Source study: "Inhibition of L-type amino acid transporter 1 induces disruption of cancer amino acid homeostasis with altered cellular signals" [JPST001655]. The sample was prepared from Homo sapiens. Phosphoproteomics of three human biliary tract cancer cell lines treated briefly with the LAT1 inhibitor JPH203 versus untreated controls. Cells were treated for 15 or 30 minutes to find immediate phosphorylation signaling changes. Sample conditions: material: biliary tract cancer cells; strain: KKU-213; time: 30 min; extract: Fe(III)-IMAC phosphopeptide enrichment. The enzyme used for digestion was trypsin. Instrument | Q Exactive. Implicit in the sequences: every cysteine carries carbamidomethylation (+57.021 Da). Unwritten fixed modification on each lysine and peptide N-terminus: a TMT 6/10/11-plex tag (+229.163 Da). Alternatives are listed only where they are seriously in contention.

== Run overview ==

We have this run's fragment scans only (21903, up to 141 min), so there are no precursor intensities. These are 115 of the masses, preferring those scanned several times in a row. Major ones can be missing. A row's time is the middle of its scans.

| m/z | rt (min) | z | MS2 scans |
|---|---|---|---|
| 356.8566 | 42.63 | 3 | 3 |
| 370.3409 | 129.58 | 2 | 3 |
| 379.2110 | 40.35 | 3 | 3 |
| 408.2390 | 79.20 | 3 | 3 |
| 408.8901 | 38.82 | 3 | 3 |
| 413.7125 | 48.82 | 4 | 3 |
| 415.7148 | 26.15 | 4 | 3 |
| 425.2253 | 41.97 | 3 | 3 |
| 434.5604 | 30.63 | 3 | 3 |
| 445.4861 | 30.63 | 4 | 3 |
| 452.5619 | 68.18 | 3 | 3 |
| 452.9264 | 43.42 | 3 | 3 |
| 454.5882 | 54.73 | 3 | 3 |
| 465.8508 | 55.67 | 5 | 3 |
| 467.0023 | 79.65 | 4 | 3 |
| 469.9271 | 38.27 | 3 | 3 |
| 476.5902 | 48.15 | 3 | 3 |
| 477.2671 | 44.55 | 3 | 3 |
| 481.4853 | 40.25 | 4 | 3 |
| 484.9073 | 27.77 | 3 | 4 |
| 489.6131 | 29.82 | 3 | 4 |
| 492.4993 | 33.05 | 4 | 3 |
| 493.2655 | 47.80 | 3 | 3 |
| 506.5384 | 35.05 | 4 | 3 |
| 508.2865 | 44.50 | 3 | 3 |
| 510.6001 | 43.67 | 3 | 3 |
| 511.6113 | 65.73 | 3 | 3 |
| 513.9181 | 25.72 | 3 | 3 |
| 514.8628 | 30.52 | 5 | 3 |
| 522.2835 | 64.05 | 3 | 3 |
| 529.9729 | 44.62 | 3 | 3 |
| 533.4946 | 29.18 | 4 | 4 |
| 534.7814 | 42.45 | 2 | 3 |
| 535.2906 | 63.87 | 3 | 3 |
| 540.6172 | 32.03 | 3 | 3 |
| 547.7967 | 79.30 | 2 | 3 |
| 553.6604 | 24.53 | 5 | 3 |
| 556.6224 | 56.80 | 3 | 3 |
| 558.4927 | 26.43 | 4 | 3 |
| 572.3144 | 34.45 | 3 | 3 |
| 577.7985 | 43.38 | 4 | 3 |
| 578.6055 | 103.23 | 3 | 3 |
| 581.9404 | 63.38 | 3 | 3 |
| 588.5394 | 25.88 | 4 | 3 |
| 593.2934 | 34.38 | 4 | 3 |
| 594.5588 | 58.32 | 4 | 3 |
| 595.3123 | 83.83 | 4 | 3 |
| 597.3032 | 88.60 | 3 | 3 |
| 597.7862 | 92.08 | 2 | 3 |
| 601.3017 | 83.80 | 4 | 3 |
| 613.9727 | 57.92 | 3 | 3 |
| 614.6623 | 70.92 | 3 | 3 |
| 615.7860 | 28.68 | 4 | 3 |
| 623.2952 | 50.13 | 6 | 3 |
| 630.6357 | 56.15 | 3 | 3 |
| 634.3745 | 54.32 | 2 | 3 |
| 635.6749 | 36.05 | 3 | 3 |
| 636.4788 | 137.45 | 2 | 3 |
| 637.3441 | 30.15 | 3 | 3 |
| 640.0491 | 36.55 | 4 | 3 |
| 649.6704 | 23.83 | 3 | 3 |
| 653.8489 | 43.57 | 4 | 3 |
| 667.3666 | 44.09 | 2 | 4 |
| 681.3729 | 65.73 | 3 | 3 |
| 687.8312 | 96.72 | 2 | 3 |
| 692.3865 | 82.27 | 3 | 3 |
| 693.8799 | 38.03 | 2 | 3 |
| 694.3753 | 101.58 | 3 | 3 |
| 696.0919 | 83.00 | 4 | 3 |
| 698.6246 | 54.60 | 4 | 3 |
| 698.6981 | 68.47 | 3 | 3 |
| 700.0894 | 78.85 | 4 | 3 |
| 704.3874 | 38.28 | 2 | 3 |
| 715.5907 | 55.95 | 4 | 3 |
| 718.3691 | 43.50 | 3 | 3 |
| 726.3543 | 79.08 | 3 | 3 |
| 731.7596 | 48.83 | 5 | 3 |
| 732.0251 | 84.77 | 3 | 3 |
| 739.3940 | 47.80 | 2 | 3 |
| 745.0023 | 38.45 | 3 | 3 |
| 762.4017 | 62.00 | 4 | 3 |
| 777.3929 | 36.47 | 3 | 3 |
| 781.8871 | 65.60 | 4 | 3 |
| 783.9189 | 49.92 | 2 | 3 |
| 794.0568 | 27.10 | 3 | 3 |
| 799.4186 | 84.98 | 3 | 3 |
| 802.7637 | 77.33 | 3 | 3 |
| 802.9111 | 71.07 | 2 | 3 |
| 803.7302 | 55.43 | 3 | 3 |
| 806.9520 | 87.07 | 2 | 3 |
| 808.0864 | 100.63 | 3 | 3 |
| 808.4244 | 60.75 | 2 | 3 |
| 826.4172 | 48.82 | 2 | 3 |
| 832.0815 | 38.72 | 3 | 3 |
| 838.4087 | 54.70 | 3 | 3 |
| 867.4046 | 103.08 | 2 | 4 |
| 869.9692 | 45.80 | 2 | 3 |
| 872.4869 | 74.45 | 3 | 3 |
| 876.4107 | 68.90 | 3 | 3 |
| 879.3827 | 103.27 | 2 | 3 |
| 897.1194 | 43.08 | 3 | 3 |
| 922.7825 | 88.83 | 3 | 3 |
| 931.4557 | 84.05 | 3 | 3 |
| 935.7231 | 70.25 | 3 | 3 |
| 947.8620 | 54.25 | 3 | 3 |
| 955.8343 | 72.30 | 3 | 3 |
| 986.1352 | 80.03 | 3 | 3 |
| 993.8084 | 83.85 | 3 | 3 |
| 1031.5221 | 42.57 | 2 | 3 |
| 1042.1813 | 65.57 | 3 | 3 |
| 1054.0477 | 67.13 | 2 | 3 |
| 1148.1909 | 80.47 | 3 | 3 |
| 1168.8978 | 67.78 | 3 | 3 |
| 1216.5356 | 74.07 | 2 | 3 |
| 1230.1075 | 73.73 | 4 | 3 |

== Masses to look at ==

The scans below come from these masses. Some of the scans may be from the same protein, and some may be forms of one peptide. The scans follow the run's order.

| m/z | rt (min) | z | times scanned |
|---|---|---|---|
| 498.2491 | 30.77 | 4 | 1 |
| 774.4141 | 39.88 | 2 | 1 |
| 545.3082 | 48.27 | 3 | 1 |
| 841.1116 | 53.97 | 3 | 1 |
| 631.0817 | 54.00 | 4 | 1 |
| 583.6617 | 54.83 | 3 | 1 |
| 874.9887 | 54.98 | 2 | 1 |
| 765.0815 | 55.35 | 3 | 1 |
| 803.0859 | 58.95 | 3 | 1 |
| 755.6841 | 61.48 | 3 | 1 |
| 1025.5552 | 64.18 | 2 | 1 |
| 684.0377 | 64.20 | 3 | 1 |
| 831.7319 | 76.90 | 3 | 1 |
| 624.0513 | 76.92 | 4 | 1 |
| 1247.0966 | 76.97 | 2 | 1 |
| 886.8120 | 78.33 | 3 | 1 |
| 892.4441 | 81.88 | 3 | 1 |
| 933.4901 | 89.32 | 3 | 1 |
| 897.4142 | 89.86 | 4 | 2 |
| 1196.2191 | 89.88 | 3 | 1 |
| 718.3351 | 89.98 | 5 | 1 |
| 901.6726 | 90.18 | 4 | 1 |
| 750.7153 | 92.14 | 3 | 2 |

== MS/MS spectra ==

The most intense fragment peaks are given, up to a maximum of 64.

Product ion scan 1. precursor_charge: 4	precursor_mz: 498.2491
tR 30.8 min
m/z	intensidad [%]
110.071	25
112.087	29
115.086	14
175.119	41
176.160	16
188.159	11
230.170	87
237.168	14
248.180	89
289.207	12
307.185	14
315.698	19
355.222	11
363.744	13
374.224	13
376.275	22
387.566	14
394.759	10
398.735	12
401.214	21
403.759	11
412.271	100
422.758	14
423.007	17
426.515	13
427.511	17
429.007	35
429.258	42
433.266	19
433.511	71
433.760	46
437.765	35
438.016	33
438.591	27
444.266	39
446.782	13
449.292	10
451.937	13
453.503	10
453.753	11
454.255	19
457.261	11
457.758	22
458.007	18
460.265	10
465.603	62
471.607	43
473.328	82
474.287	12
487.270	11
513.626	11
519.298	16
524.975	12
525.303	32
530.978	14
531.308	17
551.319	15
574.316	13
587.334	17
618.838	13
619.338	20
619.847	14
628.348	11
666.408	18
Fragment annotation:
* 376.275 = y1
* 473.328 = y2
* 237.168 = y2++
* 363.744 = y4++
* 412.271 = y5++
* 374.224 = b2
* 403.759 = y5-NH3++
* 446.782 = y6-H3PO4++
* 457.261 = b3-CH4SO
* 289.207 = a1
* 112.087 = R-NH3 immonium
* 230.170 = cleaved tag
Proposed peptide: SGM[Oxidation]RS[Phospho]RS[Phospho]PPRPK
Reliability: leaning
Alternative assignments: S[Phospho]GM[Oxidation]RSRS[Phospho]PPRPK (doubtful)
From: Splicing factor Cactin (CACTIN, Q8WUQ7)

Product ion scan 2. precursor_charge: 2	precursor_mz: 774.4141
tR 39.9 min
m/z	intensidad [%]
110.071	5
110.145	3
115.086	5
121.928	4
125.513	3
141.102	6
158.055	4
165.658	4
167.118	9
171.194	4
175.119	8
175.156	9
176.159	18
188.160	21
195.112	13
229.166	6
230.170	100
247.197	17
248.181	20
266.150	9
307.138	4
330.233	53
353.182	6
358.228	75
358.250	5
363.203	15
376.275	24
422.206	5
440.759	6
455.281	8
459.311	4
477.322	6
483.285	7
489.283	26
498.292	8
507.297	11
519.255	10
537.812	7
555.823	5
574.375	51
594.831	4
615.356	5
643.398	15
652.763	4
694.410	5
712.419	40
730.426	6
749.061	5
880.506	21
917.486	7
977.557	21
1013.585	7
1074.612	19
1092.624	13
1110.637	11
Fragment annotation:
* 376.275 = y1
* 477.322 = y2
* 574.375 = y3
* 358.228 = b1
* 455.281 = b2
* 459.311 = y2-H2O
* 643.398 = y4-H3PO4
* 730.426 = y5-H3PO4
* 498.292 = y8-H3PO4++
* 1092.624 = y9-H3PO4
* 330.233 = a1
* 266.150 = int PPA
* 353.182 = int PPAS
* 363.203 = int PPPA
* 230.170 = cleaved tag
Proposed peptide: QPPPASS[Phospho]PTK
Reliability: fairly confident
Alternative assignments: QPPPAS[Phospho]SPTK (doubtful)
From: Beta/gamma crystallin domain-containing protein 1 (CRYBG1, Q9Y4K1)

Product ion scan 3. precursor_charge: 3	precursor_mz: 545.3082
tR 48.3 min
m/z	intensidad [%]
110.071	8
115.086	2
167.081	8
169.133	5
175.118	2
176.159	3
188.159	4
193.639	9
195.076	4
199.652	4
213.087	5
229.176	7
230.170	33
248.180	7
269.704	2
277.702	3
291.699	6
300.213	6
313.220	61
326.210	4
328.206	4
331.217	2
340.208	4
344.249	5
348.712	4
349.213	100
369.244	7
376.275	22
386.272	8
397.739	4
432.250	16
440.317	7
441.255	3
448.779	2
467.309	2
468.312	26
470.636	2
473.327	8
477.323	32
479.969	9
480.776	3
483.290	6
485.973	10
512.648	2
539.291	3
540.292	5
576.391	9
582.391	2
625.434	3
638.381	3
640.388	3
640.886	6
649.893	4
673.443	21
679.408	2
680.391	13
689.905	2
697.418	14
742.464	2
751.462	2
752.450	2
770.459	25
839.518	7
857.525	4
Fragment annotation:
* 376.275 = y1
* 477.323 = y2
* 576.391 = y3
* 673.443 = y4
* 386.272 = b1
* 193.639 = b1++
* 582.391 = b3
* 291.699 = b3++
* 697.418 = b4
* 349.213 = b4++
* 397.739 = b5++
* 742.464 = y5-H3PO4
* 839.518 = y6-H3PO4
* 468.312 = b2-NH3
* 679.408 = b4-H2O
* 680.391 = b4-NH3
* 340.208 = b4-H2O++
* 432.250 = b6-H3PO4++
* 480.776 = b7-H3PO4++
* 512.648 = parent-H3PO4+++
* 213.087 = int PD
* 230.170 = cleaved tag
Proposed peptide: RVPDPS[Phospho]PVTK
Reliability: confident
From: Beta/gamma crystallin domain-containing protein 1 (CRYBG1, Q9Y4K1)

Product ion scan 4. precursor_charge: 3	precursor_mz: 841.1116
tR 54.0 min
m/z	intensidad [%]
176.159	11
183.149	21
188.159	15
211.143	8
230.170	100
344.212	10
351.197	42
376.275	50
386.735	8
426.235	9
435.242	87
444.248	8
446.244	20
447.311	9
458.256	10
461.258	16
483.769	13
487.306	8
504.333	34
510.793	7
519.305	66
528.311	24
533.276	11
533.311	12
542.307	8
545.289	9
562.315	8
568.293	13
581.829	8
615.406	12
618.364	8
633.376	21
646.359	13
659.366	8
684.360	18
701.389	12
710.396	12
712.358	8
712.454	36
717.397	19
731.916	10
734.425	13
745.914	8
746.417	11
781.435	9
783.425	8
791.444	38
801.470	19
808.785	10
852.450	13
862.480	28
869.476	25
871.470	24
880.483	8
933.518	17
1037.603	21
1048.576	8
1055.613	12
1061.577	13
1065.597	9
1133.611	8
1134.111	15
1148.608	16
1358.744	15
Fragment annotation:
* 376.275 = y1
* 504.333 = y2
* 633.376 = y3
* 734.425 = y4
* 791.444 = y5
* 862.480 = y6
* 933.518 = y7
* 1061.577 = y9
* 1148.608 = y10
* 1358.744 = y12
* 344.212 = b1
* 458.256 = b2
* 545.289 = b3
* 701.389 = b4
* 351.197 = b4++
* 487.306 = y2-NH3
* 717.397 = y4-NH3
* 684.360 = b4-NH3
* 783.425 = b5-NH3
* 869.476 = b6-H3PO4
* 435.242 = b6-H3PO4++
* 483.769 = b7-H3PO4++
* 1065.597 = b8-H3PO4
* 581.829 = b9-H3PO4++
* 710.396 = b12-H3PO4++
* 745.914 = b13-H3PO4++
* 781.435 = b14-H3PO4++
* 183.149 = int PL-CO
* 211.143 = int PL
* 426.235 = int PLSGA
* 230.170 = cleaved tag
* 746.417 = b13-H3PO4++ iso1
Proposed peptide: NNSRVS[Phospho]PVPLSGAAAGTEQK
Reliability: confident
From: Zinc finger protein 462 (ZNF462, Q96JM2)

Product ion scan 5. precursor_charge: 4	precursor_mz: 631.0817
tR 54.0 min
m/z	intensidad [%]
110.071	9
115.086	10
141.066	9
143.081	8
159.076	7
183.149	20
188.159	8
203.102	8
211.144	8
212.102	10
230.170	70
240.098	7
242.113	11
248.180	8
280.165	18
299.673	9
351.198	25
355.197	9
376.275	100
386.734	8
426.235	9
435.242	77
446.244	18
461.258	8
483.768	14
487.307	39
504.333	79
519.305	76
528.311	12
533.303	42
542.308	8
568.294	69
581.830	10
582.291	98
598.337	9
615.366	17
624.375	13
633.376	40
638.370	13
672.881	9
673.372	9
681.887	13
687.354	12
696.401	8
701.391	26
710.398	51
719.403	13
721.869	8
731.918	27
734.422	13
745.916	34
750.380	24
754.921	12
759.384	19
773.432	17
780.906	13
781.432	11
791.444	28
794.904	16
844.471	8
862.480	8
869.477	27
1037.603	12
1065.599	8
Same neutral mass as scan 4, at another charge and at about the same time. The peaks in common include that scan's b4, b4++, y1, y2, y3, y4, y5 and y6.
Fragment annotation:
* 376.275 = y1
* 504.333 = y2
* 633.376 = y3
* 734.422 = y4
* 791.444 = y5
* 862.480 = y6
* 701.391 = b4
* 351.198 = b4++
* 582.291 = b8++
* 687.354 = b10++
* 759.384 = b12++
* 794.904 = b13++
* 487.307 = y2-NH3
* 615.366 = y3-H2O
* 773.432 = y5-H2O
* 844.471 = y6-H2O
* 869.477 = b6-H3PO4
* 435.242 = b6-H3PO4++
* 483.768 = b7-H3PO4++
* 1065.599 = b8-H3PO4
* 533.303 = b8-H3PO4++
* 581.830 = b9-H3PO4++
* 638.370 = b10-H3PO4++
* 681.887 = b11-H3PO4++
* 721.869 = b11-H2O++
* 710.398 = b12-H3PO4++
* 750.380 = b12-H2O++
* 745.916 = b13-H3PO4++
* 781.432 = b14-H3PO4++
* 115.086 = int AA-CO
* 141.066 = int GT-H2O
* 143.081 = int AA
* 159.076 = int GT
* 183.149 = int PL-CO
* 211.144 = int PL
* 355.197 = int PLSG
* 426.235 = int PLSGA
* 230.170 = cleaved tag
Proposed peptide: NNSRVS[Phospho]PVPLSGAAAGTEQK
Reliability: fairly confident
From: Zinc finger protein 462 (ZNF462, Q96JM2)

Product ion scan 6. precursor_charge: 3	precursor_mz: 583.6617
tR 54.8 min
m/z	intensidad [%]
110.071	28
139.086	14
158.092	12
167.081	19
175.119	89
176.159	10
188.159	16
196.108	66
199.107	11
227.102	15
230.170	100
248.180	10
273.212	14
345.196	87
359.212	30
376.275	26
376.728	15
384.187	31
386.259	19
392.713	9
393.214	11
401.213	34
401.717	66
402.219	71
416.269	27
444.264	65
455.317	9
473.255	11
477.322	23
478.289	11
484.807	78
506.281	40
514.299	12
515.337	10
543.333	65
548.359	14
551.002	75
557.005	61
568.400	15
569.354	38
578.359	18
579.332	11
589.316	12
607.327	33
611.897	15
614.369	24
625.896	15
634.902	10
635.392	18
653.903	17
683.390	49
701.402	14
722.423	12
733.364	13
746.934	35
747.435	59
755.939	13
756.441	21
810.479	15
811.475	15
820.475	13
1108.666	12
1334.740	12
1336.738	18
Fragment annotation:
* 175.119 = y1
* 401.213 = y3
* 514.299 = y4
* 484.807 = y6++
* 345.196 = b1
* 444.264 = b2
* 543.333 = b3
* 614.369 = b4
* 158.092 = y1-NH3
* 384.187 = y3-NH3
* 1108.666 = y8-H3PO4
* 653.903 = y10-H3PO4++
* 683.390 = b5-H3PO4
* 569.354 = b7-H3PO4++
* 625.896 = b8-H3PO4++
* 416.269 = a2
* 515.337 = a3
* 551.002 = parent-H3PO4+++
* 199.107 = int PE-CO
* 227.102 = int PE
* 455.317 = int PK
* 568.400 = int PKL
* 230.170 = cleaved tag
Proposed peptide: DVVAS[Phospho]PKLPER
Reliability: confident
From: Beta/gamma crystallin domain-containing protein 1 (CRYBG1, Q9Y4K1)

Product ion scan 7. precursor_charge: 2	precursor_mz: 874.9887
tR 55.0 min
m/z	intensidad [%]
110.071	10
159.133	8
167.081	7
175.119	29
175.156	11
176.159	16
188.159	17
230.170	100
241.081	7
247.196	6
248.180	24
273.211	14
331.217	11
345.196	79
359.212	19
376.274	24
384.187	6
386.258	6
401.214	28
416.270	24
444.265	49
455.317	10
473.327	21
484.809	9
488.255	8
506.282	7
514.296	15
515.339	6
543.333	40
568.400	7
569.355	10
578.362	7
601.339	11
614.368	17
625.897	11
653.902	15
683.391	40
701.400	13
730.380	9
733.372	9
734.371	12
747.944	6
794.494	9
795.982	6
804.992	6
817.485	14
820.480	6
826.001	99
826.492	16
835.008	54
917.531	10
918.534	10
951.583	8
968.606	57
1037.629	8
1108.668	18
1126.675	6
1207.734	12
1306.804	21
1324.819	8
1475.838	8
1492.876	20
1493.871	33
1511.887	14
The same neutral mass as scan 6, in a different charge state and at about the same time. Shared peaks include scan 6's b1, b2, b3, b4, y1, y3, y4 and y6++.
Fragment annotation:
* 175.119 = y1
* 401.214 = y3
* 514.296 = y4
* 968.606 = y6
* 484.809 = y6++
* 345.196 = b1
* 444.265 = b2
* 543.333 = b3
* 614.368 = b4
* 384.187 = y3-NH3
* 951.583 = y6-NH3
* 1037.629 = y7-H3PO4
* 1108.668 = y8-H3PO4
* 1207.734 = y9-H3PO4
* 1306.804 = y10-H3PO4
* 653.902 = y10-H3PO4++
* 683.391 = b5-H3PO4
* 569.355 = b7-H3PO4++
* 625.897 = b8-H3PO4++
* 416.270 = a2
* 515.339 = a3
* 826.001 = parent-H3PO4++
* 455.317 = int PK
* 568.400 = int PKL
* 794.494 = int PKLPE
* 230.170 = cleaved tag
Proposed peptide: DVVAS[Phospho]PKLPER
Reliability: confident
From: Beta/gamma crystallin domain-containing protein 1 (CRYBG1, Q9Y4K1)

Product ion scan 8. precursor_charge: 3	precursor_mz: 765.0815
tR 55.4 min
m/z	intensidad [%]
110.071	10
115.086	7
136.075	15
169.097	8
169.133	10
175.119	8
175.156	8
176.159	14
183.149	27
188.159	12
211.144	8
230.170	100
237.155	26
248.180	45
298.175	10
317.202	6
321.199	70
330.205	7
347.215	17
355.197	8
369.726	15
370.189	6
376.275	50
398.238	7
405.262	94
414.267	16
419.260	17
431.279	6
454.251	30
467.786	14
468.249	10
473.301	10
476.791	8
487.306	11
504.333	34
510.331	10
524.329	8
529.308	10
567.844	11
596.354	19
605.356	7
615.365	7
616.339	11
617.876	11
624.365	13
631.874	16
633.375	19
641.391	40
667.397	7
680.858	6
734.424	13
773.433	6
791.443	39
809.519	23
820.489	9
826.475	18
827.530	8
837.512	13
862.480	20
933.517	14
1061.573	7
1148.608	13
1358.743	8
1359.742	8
Against scan 5, this peptide measures about 228.08 Da lighter. Recurring here: scan 5's y1, y2, y3, y4, y5 and y6. Moved by the same mass, divided by the ion's charge: that scan's b4++ to 237.155 (b2++ here), b8++ to 468.249 (b6++ here), b13++ to 680.858 (b11++ here).
Fragment annotation:
* 376.275 = y1
* 504.333 = y2
* 633.375 = y3
* 734.424 = y4
* 791.443 = y5
* 862.480 = y6
* 933.517 = y7
* 1061.573 = y9
* 1148.608 = y10
* 1358.743 = y12
* 317.202 = b1
* 473.301 = b2
* 237.155 = b2++
* 370.189 = b4++
* 468.249 = b6++
* 680.858 = b11++
* 487.306 = y2-NH3
* 615.365 = y3-H2O
* 773.433 = y5-H2O
* 641.391 = b4-H3PO4
* 321.199 = b4-H3PO4++
* 369.726 = b5-H3PO4++
* 837.512 = b6-H3PO4
* 419.260 = b6-H3PO4++
* 467.786 = b7-H3PO4++
* 524.329 = b8-H3PO4++
* 567.844 = b9-H3PO4++
* 596.354 = b10-H3PO4++
* 631.874 = b11-H3PO4++
* 667.397 = b12-H3PO4++
* 183.149 = int PL-CO
* 211.144 = int PL
* 298.175 = int PLS
* 355.197 = int PLSG
* 230.170 = cleaved tag
* 1359.742 = y12 iso1
Proposed peptide: SRVS[Phospho]PVPLSGAAAGTEQK
Reliability: confident
From: Zinc finger protein 462 (ZNF462, Q96JM2)

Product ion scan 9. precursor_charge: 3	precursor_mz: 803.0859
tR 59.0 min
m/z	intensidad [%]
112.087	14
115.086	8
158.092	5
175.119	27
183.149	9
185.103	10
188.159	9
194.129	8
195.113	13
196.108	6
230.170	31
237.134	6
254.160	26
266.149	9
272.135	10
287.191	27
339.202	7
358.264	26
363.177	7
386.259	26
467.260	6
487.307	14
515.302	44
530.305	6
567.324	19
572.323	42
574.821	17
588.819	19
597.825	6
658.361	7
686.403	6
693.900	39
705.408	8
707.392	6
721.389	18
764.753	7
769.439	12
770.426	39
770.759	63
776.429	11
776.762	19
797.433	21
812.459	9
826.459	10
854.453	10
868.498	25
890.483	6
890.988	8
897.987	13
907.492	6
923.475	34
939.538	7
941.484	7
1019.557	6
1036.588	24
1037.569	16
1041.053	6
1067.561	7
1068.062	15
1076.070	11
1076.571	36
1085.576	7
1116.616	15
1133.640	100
Fragment annotation:
* 175.119 = y1
* 530.305 = y4
* 658.361 = y5
* 868.498 = y7
* 939.538 = y8
* 1036.588 = y9
* 1133.640 = y10
* 567.324 = y10++
* 693.900 = y12++
* 287.191 = b1
* 386.259 = b2
* 515.302 = b3
* 572.323 = b4
* 797.433 = b6
* 854.453 = b7
* 158.092 = y1-NH3
* 272.135 = y2-NH3
* 1019.557 = y9-NH3
* 1116.616 = y10-NH3
* 897.987 = y17-H3PO4++
* 923.475 = b8-H3PO4
* 588.819 = b10-H3PO4++
* 721.389 = b13-H3PO4++
* 826.459 = b15-H3PO4++
* 890.483 = b16-H3PO4++
* 358.264 = a2
* 487.307 = a3
* 769.439 = a6
* 770.426 = parent-H3PO4+++
* 195.113 = int PP
* 254.160 = int PR
* 266.149 = int PPA
* 339.202 = int PIQ
* 467.260 = int PIQQ
* 112.087 = R-NH3 immonium
* 230.170 = cleaved tag
* 770.759 = parent-H3PO4+++ iso1
* 890.988 = b16-H3PO4++ iso1
Proposed peptide: GVEGPQGS[Phospho]PRPPAPIQQLNR
Reliability: confident
From: Zinc finger protein 462 (ZNF462, Q96JM2)

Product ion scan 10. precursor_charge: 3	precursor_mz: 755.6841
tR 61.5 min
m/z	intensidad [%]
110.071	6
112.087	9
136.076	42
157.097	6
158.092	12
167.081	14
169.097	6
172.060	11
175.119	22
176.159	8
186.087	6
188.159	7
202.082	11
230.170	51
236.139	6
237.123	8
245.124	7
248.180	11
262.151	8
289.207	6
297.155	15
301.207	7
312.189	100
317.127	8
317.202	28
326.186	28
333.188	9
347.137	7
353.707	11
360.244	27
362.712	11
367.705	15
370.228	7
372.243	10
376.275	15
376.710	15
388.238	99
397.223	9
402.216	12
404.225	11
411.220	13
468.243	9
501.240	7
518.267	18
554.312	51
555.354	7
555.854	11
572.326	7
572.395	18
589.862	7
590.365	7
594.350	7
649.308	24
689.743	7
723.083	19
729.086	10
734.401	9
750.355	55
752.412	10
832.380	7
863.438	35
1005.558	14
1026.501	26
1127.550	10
Fragment annotation:
* 175.119 = y1
* 262.151 = y2
* 333.188 = y3
* 404.225 = y4
* 518.267 = y5
* 649.308 = y6
* 750.355 = y7
* 863.438 = y8
* 1026.501 = y9
* 1127.550 = y10
* 317.202 = b1
* 388.238 = b2
* 158.092 = y1-NH3
* 245.124 = y2-NH3
* 501.240 = y5-NH3
* 370.228 = b2-H2O
* 554.312 = b4-H3PO4
* 752.412 = b6-H3PO4
* 832.380 = b6-H2O
* 289.207 = a1
* 360.244 = a2
* 169.097 = int AP
* 186.087 = int NA
* 202.082 = int SN
* 317.127 = int MNA
* 347.137 = int TMN
* 112.087 = R-NH3 immonium
* 136.076 = Y immonium
* 230.170 = cleaved tag
Proposed peptide: SAPS[Phospho]PTSNSTYLTMNAASR
Reliability: fairly confident
Alternative assignments: SAPSPT[Phospho]SNSTYLTMNAASR (doubtful)
From: Zinc finger protein 462 (ZNF462, Q96JM2)

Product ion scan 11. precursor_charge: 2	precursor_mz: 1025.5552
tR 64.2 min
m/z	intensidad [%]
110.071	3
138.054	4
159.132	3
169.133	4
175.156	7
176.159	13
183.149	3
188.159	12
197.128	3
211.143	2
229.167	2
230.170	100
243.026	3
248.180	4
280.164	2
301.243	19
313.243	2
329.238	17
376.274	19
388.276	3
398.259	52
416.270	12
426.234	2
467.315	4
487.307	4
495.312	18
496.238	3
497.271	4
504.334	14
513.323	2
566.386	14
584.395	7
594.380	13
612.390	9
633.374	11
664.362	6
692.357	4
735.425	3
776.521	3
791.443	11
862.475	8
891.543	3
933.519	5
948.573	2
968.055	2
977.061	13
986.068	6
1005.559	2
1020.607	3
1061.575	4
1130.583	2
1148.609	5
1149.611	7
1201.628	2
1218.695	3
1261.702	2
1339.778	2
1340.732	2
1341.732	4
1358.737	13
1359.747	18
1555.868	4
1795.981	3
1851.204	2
Relative to scan 8, this peptide measures about 243.13 Da lighter. The peaks in common include scan 8's y2, y3, y5, y6, y7, y9, y10 and y12.
Fragment annotation:
* 376.274 = y1
* 504.334 = y2
* 633.374 = y3
* 791.443 = y5
* 862.475 = y6
* 933.519 = y7
* 1061.575 = y9
* 1148.609 = y10
* 1261.702 = y11
* 1358.737 = y12
* 329.238 = b1
* 496.238 = b2
* 692.357 = b4
* 487.307 = y2-NH3
* 1340.732 = y12-H2O
* 1341.732 = y12-NH3
* 398.259 = b2-H3PO4
* 495.312 = b3-H3PO4
* 594.380 = b4-H3PO4
* 891.543 = b7-H3PO4
* 948.573 = b8-H3PO4
* 1218.695 = b12-H3PO4
* 301.243 = a1
* 664.362 = a4
* 169.133 = int PV-CO
* 183.149 = int PL-CO
* 197.128 = int PV
* 211.143 = int PL
* 426.234 = int PLSGA
* 497.271 = int PLSGAA
* 230.170 = cleaved tag
* 1149.611 = y10 iso1
* 1359.747 = y12 iso1
Proposed peptide: VS[Phospho]PVPLSGAAAGTEQK
Reliability: confident
From: Zinc finger protein 462 (ZNF462, Q96JM2)

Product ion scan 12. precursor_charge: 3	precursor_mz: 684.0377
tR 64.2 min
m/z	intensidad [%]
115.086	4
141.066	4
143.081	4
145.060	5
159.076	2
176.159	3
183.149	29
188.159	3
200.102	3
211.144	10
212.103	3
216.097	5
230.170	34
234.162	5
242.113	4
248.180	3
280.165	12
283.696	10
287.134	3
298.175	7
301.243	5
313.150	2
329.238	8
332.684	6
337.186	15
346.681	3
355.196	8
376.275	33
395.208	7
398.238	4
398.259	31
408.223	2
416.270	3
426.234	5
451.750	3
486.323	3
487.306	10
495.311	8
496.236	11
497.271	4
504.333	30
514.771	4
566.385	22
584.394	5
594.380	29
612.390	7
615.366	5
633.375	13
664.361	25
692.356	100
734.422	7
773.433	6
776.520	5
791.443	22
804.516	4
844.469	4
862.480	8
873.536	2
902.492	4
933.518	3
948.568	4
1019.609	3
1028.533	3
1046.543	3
Same neutral mass as scan 11, in a different charge state and at about the same time. Shared peaks include that scan's b2, b4, y1, y2, y3, y5, y6 and y7.
Fragment annotation:
* 376.275 = y1
* 504.333 = y2
* 633.375 = y3
* 734.422 = y4
* 791.443 = y5
* 862.480 = y6
* 933.518 = y7
* 329.238 = b1
* 496.236 = b2
* 692.356 = b4
* 902.492 = b6
* 1046.543 = b8
* 486.323 = y2-H2O
* 487.306 = y2-NH3
* 615.366 = y3-H2O
* 773.433 = y5-H2O
* 844.469 = y6-H2O
* 398.259 = b2-H3PO4
* 495.311 = b3-H3PO4
* 594.380 = b4-H3PO4
* 804.516 = b6-H3PO4
* 948.568 = b8-H3PO4
* 1028.533 = b8-H2O
* 1019.609 = b9-H3PO4
* 301.243 = a1
* 664.361 = a4
* 115.086 = int AA-CO
* 141.066 = int GT-H2O
* 143.081 = int AA
* 145.060 = int SG
* 159.076 = int GT
* 183.149 = int PL-CO
* 200.102 = int GAA
* 211.144 = int PL
* 216.097 = int SGA
* 280.165 = int PLS-H2O
* 287.134 = int SGAA
* 298.175 = int PLS
* 355.196 = int PLSG
* 426.234 = int PLSGA
* 497.271 = int PLSGAA
* 230.170 = cleaved tag
Proposed peptide: VS[Phospho]PVPLSGAAAGTEQK
Reliability: confident
From: Zinc finger protein 462 (ZNF462, Q96JM2)

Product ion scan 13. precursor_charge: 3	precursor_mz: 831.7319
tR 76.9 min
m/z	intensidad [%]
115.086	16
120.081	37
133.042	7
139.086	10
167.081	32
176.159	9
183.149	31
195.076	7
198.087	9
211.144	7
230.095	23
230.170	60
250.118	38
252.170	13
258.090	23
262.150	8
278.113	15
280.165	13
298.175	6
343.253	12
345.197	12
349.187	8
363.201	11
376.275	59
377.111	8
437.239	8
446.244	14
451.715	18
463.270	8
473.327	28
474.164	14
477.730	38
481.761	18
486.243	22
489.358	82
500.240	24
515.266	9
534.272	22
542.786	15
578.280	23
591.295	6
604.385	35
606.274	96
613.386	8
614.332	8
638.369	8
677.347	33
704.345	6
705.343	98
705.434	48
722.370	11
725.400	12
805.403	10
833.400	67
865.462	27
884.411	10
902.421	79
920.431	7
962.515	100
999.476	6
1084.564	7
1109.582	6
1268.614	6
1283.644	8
Fragment annotation:
* 376.275 = y1
* 489.358 = y2
* 604.385 = y3
* 705.434 = y4
* 865.462 = y5
* 962.515 = y6
* 481.761 = y6++
* 1109.582 = y7
* 1283.644 = y9
* 345.197 = b1
* 446.244 = b2
* 606.274 = b3
* 705.343 = b4
* 833.400 = b5
* 902.421 = b6-H3PO4
* 999.476 = b7-H3PO4
* 578.280 = a3
* 677.347 = a4
* 805.403 = a5
* 183.149 = int PI-CO
* 211.144 = int PI
* 230.095 = int PC-CO
* 258.090 = int PC
* 280.165 = int PIS-H2O
* 298.175 = int PIS
* 377.111 = int CTD
* 474.164 = int PCTD
* 120.081 = F immonium
* 133.042 = C(cam) immonium
* 230.170 = cleaved tag
Proposed peptide: DTCVQS[Phospho]PISSFPCTDLK
Reliability: confident
From: Beta/gamma crystallin domain-containing protein 1 (CRYBG1, Q9Y4K1)

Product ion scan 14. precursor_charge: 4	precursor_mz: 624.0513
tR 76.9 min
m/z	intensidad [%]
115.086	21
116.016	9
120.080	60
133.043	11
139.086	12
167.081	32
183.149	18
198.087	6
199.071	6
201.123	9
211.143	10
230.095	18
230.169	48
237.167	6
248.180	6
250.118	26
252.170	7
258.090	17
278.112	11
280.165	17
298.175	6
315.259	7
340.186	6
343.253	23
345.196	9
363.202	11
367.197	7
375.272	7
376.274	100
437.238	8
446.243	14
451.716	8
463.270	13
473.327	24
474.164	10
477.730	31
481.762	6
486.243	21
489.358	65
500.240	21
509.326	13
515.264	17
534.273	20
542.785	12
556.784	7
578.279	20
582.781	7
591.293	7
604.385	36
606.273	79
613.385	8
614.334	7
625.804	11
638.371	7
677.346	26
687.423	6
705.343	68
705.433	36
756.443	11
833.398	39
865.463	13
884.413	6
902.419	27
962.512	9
The same neutral mass as scan 13, in a different charge state and at about the same time. Shared peaks include scan 13's b5, y1, y2, y3, y4, y5, y6 and y6++.
Fragment annotation:
* 376.274 = y1
* 489.358 = y2
* 604.385 = y3
* 705.433 = y4
* 865.463 = y5
* 962.512 = y6
* 481.762 = y6++
* 345.196 = b1
* 446.243 = b2
* 606.273 = b3
* 705.343 = b4
* 833.398 = b5
* 687.423 = y4-H2O
* 902.419 = b6-H3PO4
* 578.279 = a3
* 677.346 = a4
* 183.149 = int PI-CO
* 201.123 = int IS
* 211.143 = int PI
* 230.095 = int PC-CO
* 258.090 = int PC
* 280.165 = int PIS-H2O
* 298.175 = int PIS
* 474.164 = int PCTD
* 120.080 = F immonium
* 133.043 = C(cam) immonium
* 230.169 = cleaved tag
Proposed peptide: DTCVQS[Phospho]PISSFPCTDLK
Reliability: confident
From: Beta/gamma crystallin domain-containing protein 1 (CRYBG1, Q9Y4K1)

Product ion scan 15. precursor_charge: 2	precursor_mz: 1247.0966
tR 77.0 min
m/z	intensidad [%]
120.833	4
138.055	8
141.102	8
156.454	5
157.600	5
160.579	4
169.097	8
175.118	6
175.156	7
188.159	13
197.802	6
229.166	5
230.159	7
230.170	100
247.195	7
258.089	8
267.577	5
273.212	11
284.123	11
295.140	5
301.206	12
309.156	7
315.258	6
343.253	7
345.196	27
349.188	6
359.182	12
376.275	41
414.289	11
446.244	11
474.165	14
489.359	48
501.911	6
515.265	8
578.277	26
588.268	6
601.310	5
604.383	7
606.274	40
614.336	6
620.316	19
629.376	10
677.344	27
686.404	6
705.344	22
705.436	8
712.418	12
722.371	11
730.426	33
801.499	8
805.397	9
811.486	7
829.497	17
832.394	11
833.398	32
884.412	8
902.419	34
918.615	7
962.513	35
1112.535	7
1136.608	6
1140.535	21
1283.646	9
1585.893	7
The same neutral mass as scan 14, in a different charge state and at about the same time. Shared peaks include scan 14's b3, b4, b5, y1, y2, y3, y4 and y6.
Fragment annotation:
* 376.275 = y1
* 489.359 = y2
* 604.383 = y3
* 705.436 = y4
* 962.513 = y6
* 1283.646 = y9
* 345.196 = b1
* 446.244 = b2
* 606.274 = b3
* 705.344 = b4
* 833.398 = b5
* 588.268 = b3-H2O
* 902.419 = b6-H3PO4
* 578.277 = a3
* 677.344 = a4
* 474.165 = int PCTD
* 230.170 = cleaved tag
Proposed peptide: DTCVQS[Phospho]PISSFPCTDLK
Reliability: confident
From: Beta/gamma crystallin domain-containing protein 1 (CRYBG1, Q9Y4K1)

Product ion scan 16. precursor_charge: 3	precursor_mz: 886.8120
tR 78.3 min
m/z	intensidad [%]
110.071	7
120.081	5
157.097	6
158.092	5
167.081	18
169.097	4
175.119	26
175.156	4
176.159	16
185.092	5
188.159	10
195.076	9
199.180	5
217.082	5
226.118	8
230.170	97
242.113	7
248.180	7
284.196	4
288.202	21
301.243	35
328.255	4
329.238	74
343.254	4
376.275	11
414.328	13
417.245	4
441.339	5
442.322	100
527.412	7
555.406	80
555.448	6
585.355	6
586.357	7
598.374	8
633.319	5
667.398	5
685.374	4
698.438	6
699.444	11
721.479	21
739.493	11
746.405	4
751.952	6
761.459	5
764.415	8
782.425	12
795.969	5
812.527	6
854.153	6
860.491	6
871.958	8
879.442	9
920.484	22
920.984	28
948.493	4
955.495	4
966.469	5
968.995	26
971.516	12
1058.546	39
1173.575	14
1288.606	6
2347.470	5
Fragment annotation:
* 175.119 = y1
* 288.202 = y2
* 417.245 = y3
* 633.319 = y5
* 746.405 = y6
* 971.516 = y8
* 1058.546 = y9
* 1173.575 = y10
* 1288.606 = y11
* 871.958 = y13++
* 920.484 = y14++
* 329.238 = b1
* 442.322 = b2
* 555.406 = b3
* 158.092 = y1-NH3
* 721.479 = b5-H3PO4
* 751.952 = b10-H3PO4++
* 948.493 = b13-NH3++
* 301.243 = a1
* 414.328 = a2
* 527.412 = a3
* 854.153 = parent-H3PO4+++
* 157.097 = int SP-CO
* 167.081 = int SP-H2O
* 185.092 = int SP
* 217.082 = int SE
* 226.118 = int PQ
* 667.398 = int PPKD
* 685.374 = int PKDD
* 782.425 = int PPKDD
* 230.170 = cleaved tag
* 920.984 = y14++ iso1
Proposed peptide: VIIPS[Phospho]PPKDDSPQLSEELR
Reliability: confident
From: Zinc finger protein 462 (ZNF462, Q96JM2)

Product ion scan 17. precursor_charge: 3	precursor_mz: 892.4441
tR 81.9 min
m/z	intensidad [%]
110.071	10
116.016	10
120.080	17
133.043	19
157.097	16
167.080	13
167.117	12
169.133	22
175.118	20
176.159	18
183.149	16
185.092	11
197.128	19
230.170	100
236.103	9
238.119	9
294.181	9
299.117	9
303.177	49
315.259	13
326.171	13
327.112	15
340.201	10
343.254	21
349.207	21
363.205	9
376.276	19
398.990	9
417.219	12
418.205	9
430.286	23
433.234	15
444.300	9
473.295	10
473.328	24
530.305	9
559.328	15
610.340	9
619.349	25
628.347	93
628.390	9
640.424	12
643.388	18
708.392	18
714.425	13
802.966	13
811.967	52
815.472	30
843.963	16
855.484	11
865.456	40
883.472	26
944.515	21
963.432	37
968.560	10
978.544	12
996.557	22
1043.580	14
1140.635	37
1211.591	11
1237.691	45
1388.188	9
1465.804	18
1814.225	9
Fragment annotation:
* 175.118 = y1
* 303.177 = y2
* 417.219 = y3
* 530.305 = y4
* 643.388 = y5
* 714.425 = y6
* 815.472 = y7
* 944.515 = y8
* 1043.580 = y9
* 1140.635 = y10
* 1237.691 = y11
* 619.349 = y11++
* 343.254 = b1
* 430.286 = b2
* 559.328 = b3
* 349.207 = y6-NH3++
* 610.340 = y11-H2O++
* 628.347 = b4-H3PO4
* 883.472 = b7-H3PO4
* 963.432 = b7-H2O
* 996.557 = b8-H3PO4
* 315.259 = a1
* 157.097 = int PS-CO
* 167.080 = int PS-H2O
* 169.133 = int PV-CO
* 185.092 = int PS
* 197.128 = int PV
* 294.181 = int PPV
* 326.171 = int PVE
* 133.043 = C(cam) immonium
* 230.170 = cleaved tag
Proposed peptide: LSES[Phospho]PASLPSCPPVETALINQR
Reliability: fairly confident
From: Autophagy-related protein 2 homolog A (ATG2A, Q2TAZ0)

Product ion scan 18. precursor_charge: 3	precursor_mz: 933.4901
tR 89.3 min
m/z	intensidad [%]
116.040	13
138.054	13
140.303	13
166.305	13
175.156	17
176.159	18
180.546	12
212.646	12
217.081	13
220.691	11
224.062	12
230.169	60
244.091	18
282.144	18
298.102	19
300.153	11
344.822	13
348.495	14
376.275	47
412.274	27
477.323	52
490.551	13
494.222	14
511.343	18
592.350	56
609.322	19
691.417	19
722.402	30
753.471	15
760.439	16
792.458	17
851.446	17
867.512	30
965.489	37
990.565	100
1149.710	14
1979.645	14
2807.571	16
Fragment annotation:
* 376.275 = y1
* 477.323 = y2
* 592.350 = y3
* 691.417 = y4
* 792.458 = y5
* 990.565 = y7
* 609.322 = b3
* 722.402 = b4
* 851.446 = b5
* 965.489 = b6
* 412.274 = b2-H3PO4
* 511.343 = b3-H3PO4
* 753.471 = b5-H3PO4
* 867.512 = b6-H3PO4
* 217.081 = int TD
* 244.091 = int EN
* 282.144 = int PTT-H2O
* 300.153 = int PTT
* 230.169 = cleaved tag
Proposed peptide: S[Phospho]LVLENVTDTAQDIPTTVDTK
Reliability: confident
From: Beta/gamma crystallin domain-containing protein 1 (CRYBG1, Q9Y4K1)

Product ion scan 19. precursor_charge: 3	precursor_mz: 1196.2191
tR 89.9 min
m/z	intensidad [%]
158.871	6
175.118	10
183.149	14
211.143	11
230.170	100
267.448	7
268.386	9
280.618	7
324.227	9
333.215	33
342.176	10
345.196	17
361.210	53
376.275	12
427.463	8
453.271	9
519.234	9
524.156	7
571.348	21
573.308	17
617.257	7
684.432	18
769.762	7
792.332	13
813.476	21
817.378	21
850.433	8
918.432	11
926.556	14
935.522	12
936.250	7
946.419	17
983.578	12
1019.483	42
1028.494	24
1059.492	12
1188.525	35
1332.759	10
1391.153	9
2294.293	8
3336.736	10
Fragment annotation:
* 175.118 = y1
* 519.234 = y4
* 792.332 = y7
* 1188.525 = y11
* 361.210 = b1
* 571.348 = b3
* 684.432 = b4
* 813.476 = b5
* 926.556 = b6
* 983.578 = b7
* 342.176 = y3-NH3
* 1019.483 = y19-H3PO4++
* 333.215 = a1
* 183.149 = int PL-CO
* 211.143 = int PL
* 324.227 = int PLL
* 453.271 = int PLLE
* 230.170 = cleaved tag
Proposed peptide: MPLLELGGETT[Phospho]PPLSTERS[Phospho]PEAVGSECPSR
Reliability: tentative
Alternative assignments: MPLLELGGET[Phospho]TPPLSTERS[Phospho]PEAVGSECPSR (doubtful); MPLLELGGETT[Phospho]PPLS[Phospho]TERSPEAVGSECPSR (doubtful); MPLLELGGET[Phospho]T[Phospho]PPLSTERSPEAVGSECPSR (doubtful)
From: Beta/gamma crystallin domain-containing protein 1 (CRYBG1, Q9Y4K1), if the peptide is right

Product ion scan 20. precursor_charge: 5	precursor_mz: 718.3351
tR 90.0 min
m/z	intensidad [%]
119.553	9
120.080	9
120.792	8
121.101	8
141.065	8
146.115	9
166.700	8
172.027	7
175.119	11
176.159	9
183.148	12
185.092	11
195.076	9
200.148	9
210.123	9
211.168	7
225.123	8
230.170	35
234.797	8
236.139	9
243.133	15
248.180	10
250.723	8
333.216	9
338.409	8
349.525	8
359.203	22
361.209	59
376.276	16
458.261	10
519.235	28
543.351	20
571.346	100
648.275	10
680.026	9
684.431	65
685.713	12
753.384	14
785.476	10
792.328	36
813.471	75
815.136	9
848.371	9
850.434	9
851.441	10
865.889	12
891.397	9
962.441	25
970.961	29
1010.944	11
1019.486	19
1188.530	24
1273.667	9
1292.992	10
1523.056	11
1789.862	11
Fragment annotation:
* 175.119 = y1
* 359.203 = y3
* 519.235 = y4
* 648.275 = y5
* 792.328 = y7
* 891.397 = y8
* 962.441 = y9
* 1188.530 = y11
* 361.209 = b1
* 458.261 = b2
* 571.346 = b3
* 684.431 = b4
* 813.471 = b5
* 865.889 = y16-H3PO4++
* 970.961 = y18-H3PO4++
* 1010.944 = y18-H2O++
* 1019.486 = y19-H3PO4++
* 333.216 = a1
* 543.351 = a3
* 785.476 = a5
* 185.092 = int PS
* 225.123 = int LE-H2O
* 243.133 = int LE
* 230.170 = cleaved tag
Proposed peptide: MPLLELGGETT[Phospho]PPLSTERS[Phospho]PEAVGSECPSR isolated at M+1
Reliability: tentative
Alternative assignments: MPLLELGGETT[Phospho]PPLS[Phospho]TERSPEAVGSECPSR isolated at M+1 (doubtful); MPLLELGGET[Phospho]TPPLSTERS[Phospho]PEAVGSECPSR isolated at M+1 (doubtful); MPLLELGGETT[Phospho]PPLST[Phospho]ERSPEAVGSECPSR isolated at M+1 (doubtful)
From: Beta/gamma crystallin domain-containing protein 1 (CRYBG1, Q9Y4K1)

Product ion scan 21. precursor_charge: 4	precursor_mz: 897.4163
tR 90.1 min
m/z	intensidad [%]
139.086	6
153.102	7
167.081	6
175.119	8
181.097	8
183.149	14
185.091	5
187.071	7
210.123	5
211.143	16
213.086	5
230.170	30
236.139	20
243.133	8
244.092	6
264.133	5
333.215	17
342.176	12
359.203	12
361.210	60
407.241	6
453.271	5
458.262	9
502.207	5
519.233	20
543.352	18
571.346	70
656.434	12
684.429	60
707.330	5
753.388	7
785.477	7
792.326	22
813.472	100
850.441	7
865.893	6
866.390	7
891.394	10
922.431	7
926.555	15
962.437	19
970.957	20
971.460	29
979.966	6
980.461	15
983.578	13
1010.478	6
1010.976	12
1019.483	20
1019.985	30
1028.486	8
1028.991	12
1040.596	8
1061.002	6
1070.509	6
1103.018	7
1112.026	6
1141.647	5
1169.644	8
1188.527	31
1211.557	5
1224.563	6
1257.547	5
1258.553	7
Fragment annotation:
* 175.119 = y1
* 359.203 = y3
* 519.233 = y4
* 792.326 = y7
* 891.394 = y8
* 962.437 = y9
* 1188.527 = y11
* 361.210 = b1
* 458.262 = b2
* 571.346 = b3
* 684.429 = b4
* 813.472 = b5
* 926.555 = b6
* 983.578 = b7
* 1040.596 = b8
* 1169.644 = b9
* 342.176 = y3-NH3
* 502.207 = y4-NH3
* 1257.547 = y12-H3PO4
* 707.330 = y13-H3PO4++
* 865.893 = y16-H3PO4++
* 922.431 = y17-H3PO4++
* 970.957 = y18-H3PO4++
* 1019.483 = y19-H3PO4++
* 333.215 = a1
* 543.352 = a3
* 656.434 = a4
* 785.477 = a5
* 1141.647 = a9
* 167.081 = int PS-H2O
* 183.149 = int PL-CO
* 185.091 = int PS
* 187.071 = int GE
* 211.143 = int PL
* 243.133 = int LE
* 244.092 = int GGE
* 453.271 = int PLLE
* 230.170 = cleaved tag
* 866.390 = y16-H3PO4++ iso1
* 971.460 = y18-H3PO4++ iso1
* 1019.985 = y19-H3PO4++ iso1
* 1258.553 = y12-H3PO4 iso1
Proposed peptide: MPLLELGGETT[Phospho]PPLSTERS[Phospho]PEAVGSECPSR
Reliability: leaning
Alternative assignments: MPLLELGGET[Phospho]TPPLSTERS[Phospho]PEAVGSECPSR (doubtful)
From: Beta/gamma crystallin domain-containing protein 1 (CRYBG1, Q9Y4K1)

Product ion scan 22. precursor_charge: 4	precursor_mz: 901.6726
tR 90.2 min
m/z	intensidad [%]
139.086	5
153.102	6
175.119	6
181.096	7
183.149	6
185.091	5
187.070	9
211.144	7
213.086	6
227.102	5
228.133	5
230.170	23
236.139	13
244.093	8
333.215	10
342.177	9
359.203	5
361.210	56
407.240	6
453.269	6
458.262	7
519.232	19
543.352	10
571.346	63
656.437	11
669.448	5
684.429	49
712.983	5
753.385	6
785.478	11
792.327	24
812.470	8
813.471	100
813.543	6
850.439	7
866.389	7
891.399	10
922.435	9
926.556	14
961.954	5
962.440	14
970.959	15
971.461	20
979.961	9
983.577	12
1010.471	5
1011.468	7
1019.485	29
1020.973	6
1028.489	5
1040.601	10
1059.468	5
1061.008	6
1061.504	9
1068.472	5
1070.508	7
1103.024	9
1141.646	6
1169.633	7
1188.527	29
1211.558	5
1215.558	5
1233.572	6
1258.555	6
Fragment annotation:
* 175.119 = y1
* 359.203 = y3
* 519.232 = y4
* 792.327 = y7
* 891.399 = y8
* 962.440 = y9
* 1188.527 = y11
* 979.961 = y18++
* 361.210 = b1
* 458.262 = b2
* 571.346 = b3
* 684.429 = b4
* 813.471 = b5
* 926.556 = b6
* 983.577 = b7
* 1040.601 = b8
* 1169.633 = b9
* 342.177 = y3-NH3
* 866.389 = y16-NH3++
* 922.435 = y17-H2O++
* 970.959 = y18-H2O++
* 333.215 = a1
* 543.352 = a3
* 656.437 = a4
* 785.478 = a5
* 1141.646 = a9
* 183.149 = int PL-CO
* 185.091 = int SP
* 187.070 = int GE
* 211.144 = int PL
* 227.102 = int PE
* 228.133 = int LGG
* 244.093 = int GGE
* 453.269 = int PLLE
* 230.170 = cleaved tag
* 971.461 = y18-H2O++ iso1
Proposed peptide: MPLLELGGET[Phospho]T[Phospho]P[Oxidation]PLSTERSPEAVGSECPSR isolated at M+1
Reliability: leaning
Alternative assignments: MPLLELGGET[Phospho]T[Phospho]PP[Oxidation]LSTERSPEAVGSECPSR isolated at M+1 (doubtful)
From: Beta/gamma crystallin domain-containing protein 1 (CRYBG1, Q9Y4K1)

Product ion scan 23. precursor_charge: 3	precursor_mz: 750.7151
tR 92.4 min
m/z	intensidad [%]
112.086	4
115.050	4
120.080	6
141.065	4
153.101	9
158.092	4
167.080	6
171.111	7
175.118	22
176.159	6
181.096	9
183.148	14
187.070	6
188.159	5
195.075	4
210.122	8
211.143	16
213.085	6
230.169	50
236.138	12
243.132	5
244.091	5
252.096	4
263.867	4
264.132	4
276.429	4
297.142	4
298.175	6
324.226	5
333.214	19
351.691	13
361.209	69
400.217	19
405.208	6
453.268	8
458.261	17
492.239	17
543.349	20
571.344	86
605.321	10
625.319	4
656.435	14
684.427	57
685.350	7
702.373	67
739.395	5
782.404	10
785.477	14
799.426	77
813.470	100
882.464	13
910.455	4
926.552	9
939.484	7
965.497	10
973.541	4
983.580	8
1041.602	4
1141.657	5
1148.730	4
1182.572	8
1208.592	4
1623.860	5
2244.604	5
Fragment annotation:
* 175.118 = y1
* 405.208 = y3
* 492.239 = y4
* 605.321 = y5
* 702.373 = y6
* 351.691 = y6++
* 799.426 = y7
* 400.217 = y7++
* 361.209 = b1
* 458.261 = b2
* 571.344 = b3
* 684.427 = b4
* 813.470 = b5
* 926.552 = b6
* 983.580 = b7
* 158.092 = y1-NH3
* 685.350 = y6-NH3
* 782.404 = y7-NH3
* 882.464 = y8-H3PO4
* 333.214 = a1
* 543.349 = a3
* 656.435 = a4
* 785.477 = a5
* 115.050 = int GG
* 171.111 = int LG
* 183.148 = int PL-CO
* 187.070 = int GE
* 211.143 = int PL
* 243.132 = int LE
* 244.091 = int GGE
* 298.175 = int PLS
* 324.226 = int PLL
* 453.268 = int PLLE
* 625.319 = int PPLSTE
* 112.086 = R-NH3 immonium
* 230.169 = cleaved tag
Proposed peptide: MPLLELGGETT[Phospho]PPLSTER
Reliability: fairly confident
From: Beta/gamma crystallin domain-containing protein 1 (CRYBG1, Q9Y4K1)

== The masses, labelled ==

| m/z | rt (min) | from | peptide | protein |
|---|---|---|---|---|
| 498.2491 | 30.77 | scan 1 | SGM[Oxidation]RS[Phospho]RS[Phospho]PPRPK (site uncertain) | CACTIN |
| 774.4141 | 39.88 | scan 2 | QPPPASS[Phospho]PTK (site uncertain) | CRYBG1 |
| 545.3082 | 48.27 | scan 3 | RVPDPS[Phospho]PVTK | CRYBG1 |
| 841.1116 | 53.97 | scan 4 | NNSRVS[Phospho]PVPLSGAAAGTEQK | ZNF462 |
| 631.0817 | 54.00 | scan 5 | NNSRVS[Phospho]PVPLSGAAAGTEQK | ZNF462 |
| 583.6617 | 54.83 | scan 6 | DVVAS[Phospho]PKLPER | CRYBG1 |
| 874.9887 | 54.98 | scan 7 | DVVAS[Phospho]PKLPER | CRYBG1 |
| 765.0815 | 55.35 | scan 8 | SRVS[Phospho]PVPLSGAAAGTEQK | ZNF462 |
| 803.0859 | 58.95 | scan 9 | GVEGPQGS[Phospho]PRPPAPIQQLNR | ZNF462 |
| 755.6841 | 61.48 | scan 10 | SAPS[Phospho]PTSNSTYLTMNAASR (site uncertain) | ZNF462 |
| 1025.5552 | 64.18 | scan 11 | VS[Phospho]PVPLSGAAAGTEQK | ZNF462 |
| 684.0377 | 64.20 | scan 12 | VS[Phospho]PVPLSGAAAGTEQK | ZNF462 |
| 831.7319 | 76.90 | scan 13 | DTCVQS[Phospho]PISSFPCTDLK | CRYBG1 |
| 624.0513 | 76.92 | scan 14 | DTCVQS[Phospho]PISSFPCTDLK | CRYBG1 |
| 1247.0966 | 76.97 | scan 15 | DTCVQS[Phospho]PISSFPCTDLK | CRYBG1 |
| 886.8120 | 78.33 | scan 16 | VIIPS[Phospho]PPKDDSPQLSEELR | ZNF462 |
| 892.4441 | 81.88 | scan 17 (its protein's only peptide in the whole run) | LSES[Phospho]PASLPSCPPVETALINQR | ATG2A (rests on one peptide) |
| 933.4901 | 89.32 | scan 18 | S[Phospho]LVLENVTDTAQDIPTTVDTK | CRYBG1 |
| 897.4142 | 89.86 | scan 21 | MPLLELGGETT[Phospho]PPLSTERS[Phospho]PEAVGSECPSR (site uncertain) | CRYBG1 |
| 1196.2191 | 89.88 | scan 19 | MPLLELGGETT[Phospho]PPLSTERS[Phospho]PEAVGSECPSR (uncertain) | CRYBG1, if the peptide is right |
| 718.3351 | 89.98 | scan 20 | MPLLELGGETT[Phospho]PPLSTERS[Phospho]PEAVGSECPSR isolated at M+1 (site uncertain) | CRYBG1 |
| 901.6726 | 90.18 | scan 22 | MPLLELGGET[Phospho]T[Phospho]P[Oxidation]PLSTERSPEAVGSECPSR isolated at M+1 (site uncertain) | CRYBG1 |
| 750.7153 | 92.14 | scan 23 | MPLLELGGETT[Phospho]PPLSTER | CRYBG1 |

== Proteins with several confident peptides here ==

- Scans 2, 3, 6, 7, 13, 14, 15, 18, 20, 21, 22 and 23: 7 peptides of Beta/gamma crystallin domain-containing protein 1 (CRYBG1, Q9Y4K1). These scans cover residues 153-163, 505-514, 544-553, 825-845, 887-903 and 923-952 of its 2131 residues. Scan 19 may belong here too.
- Scans 4, 5, 8, 9, 10, 11, 12 and 16: 6 peptides of Zinc finger protein 462 (ZNF462, Q96JM2). These scans cover residues 292-310, 1159-1178, 1743-1761 and 2167-2186 of its 2506 residues.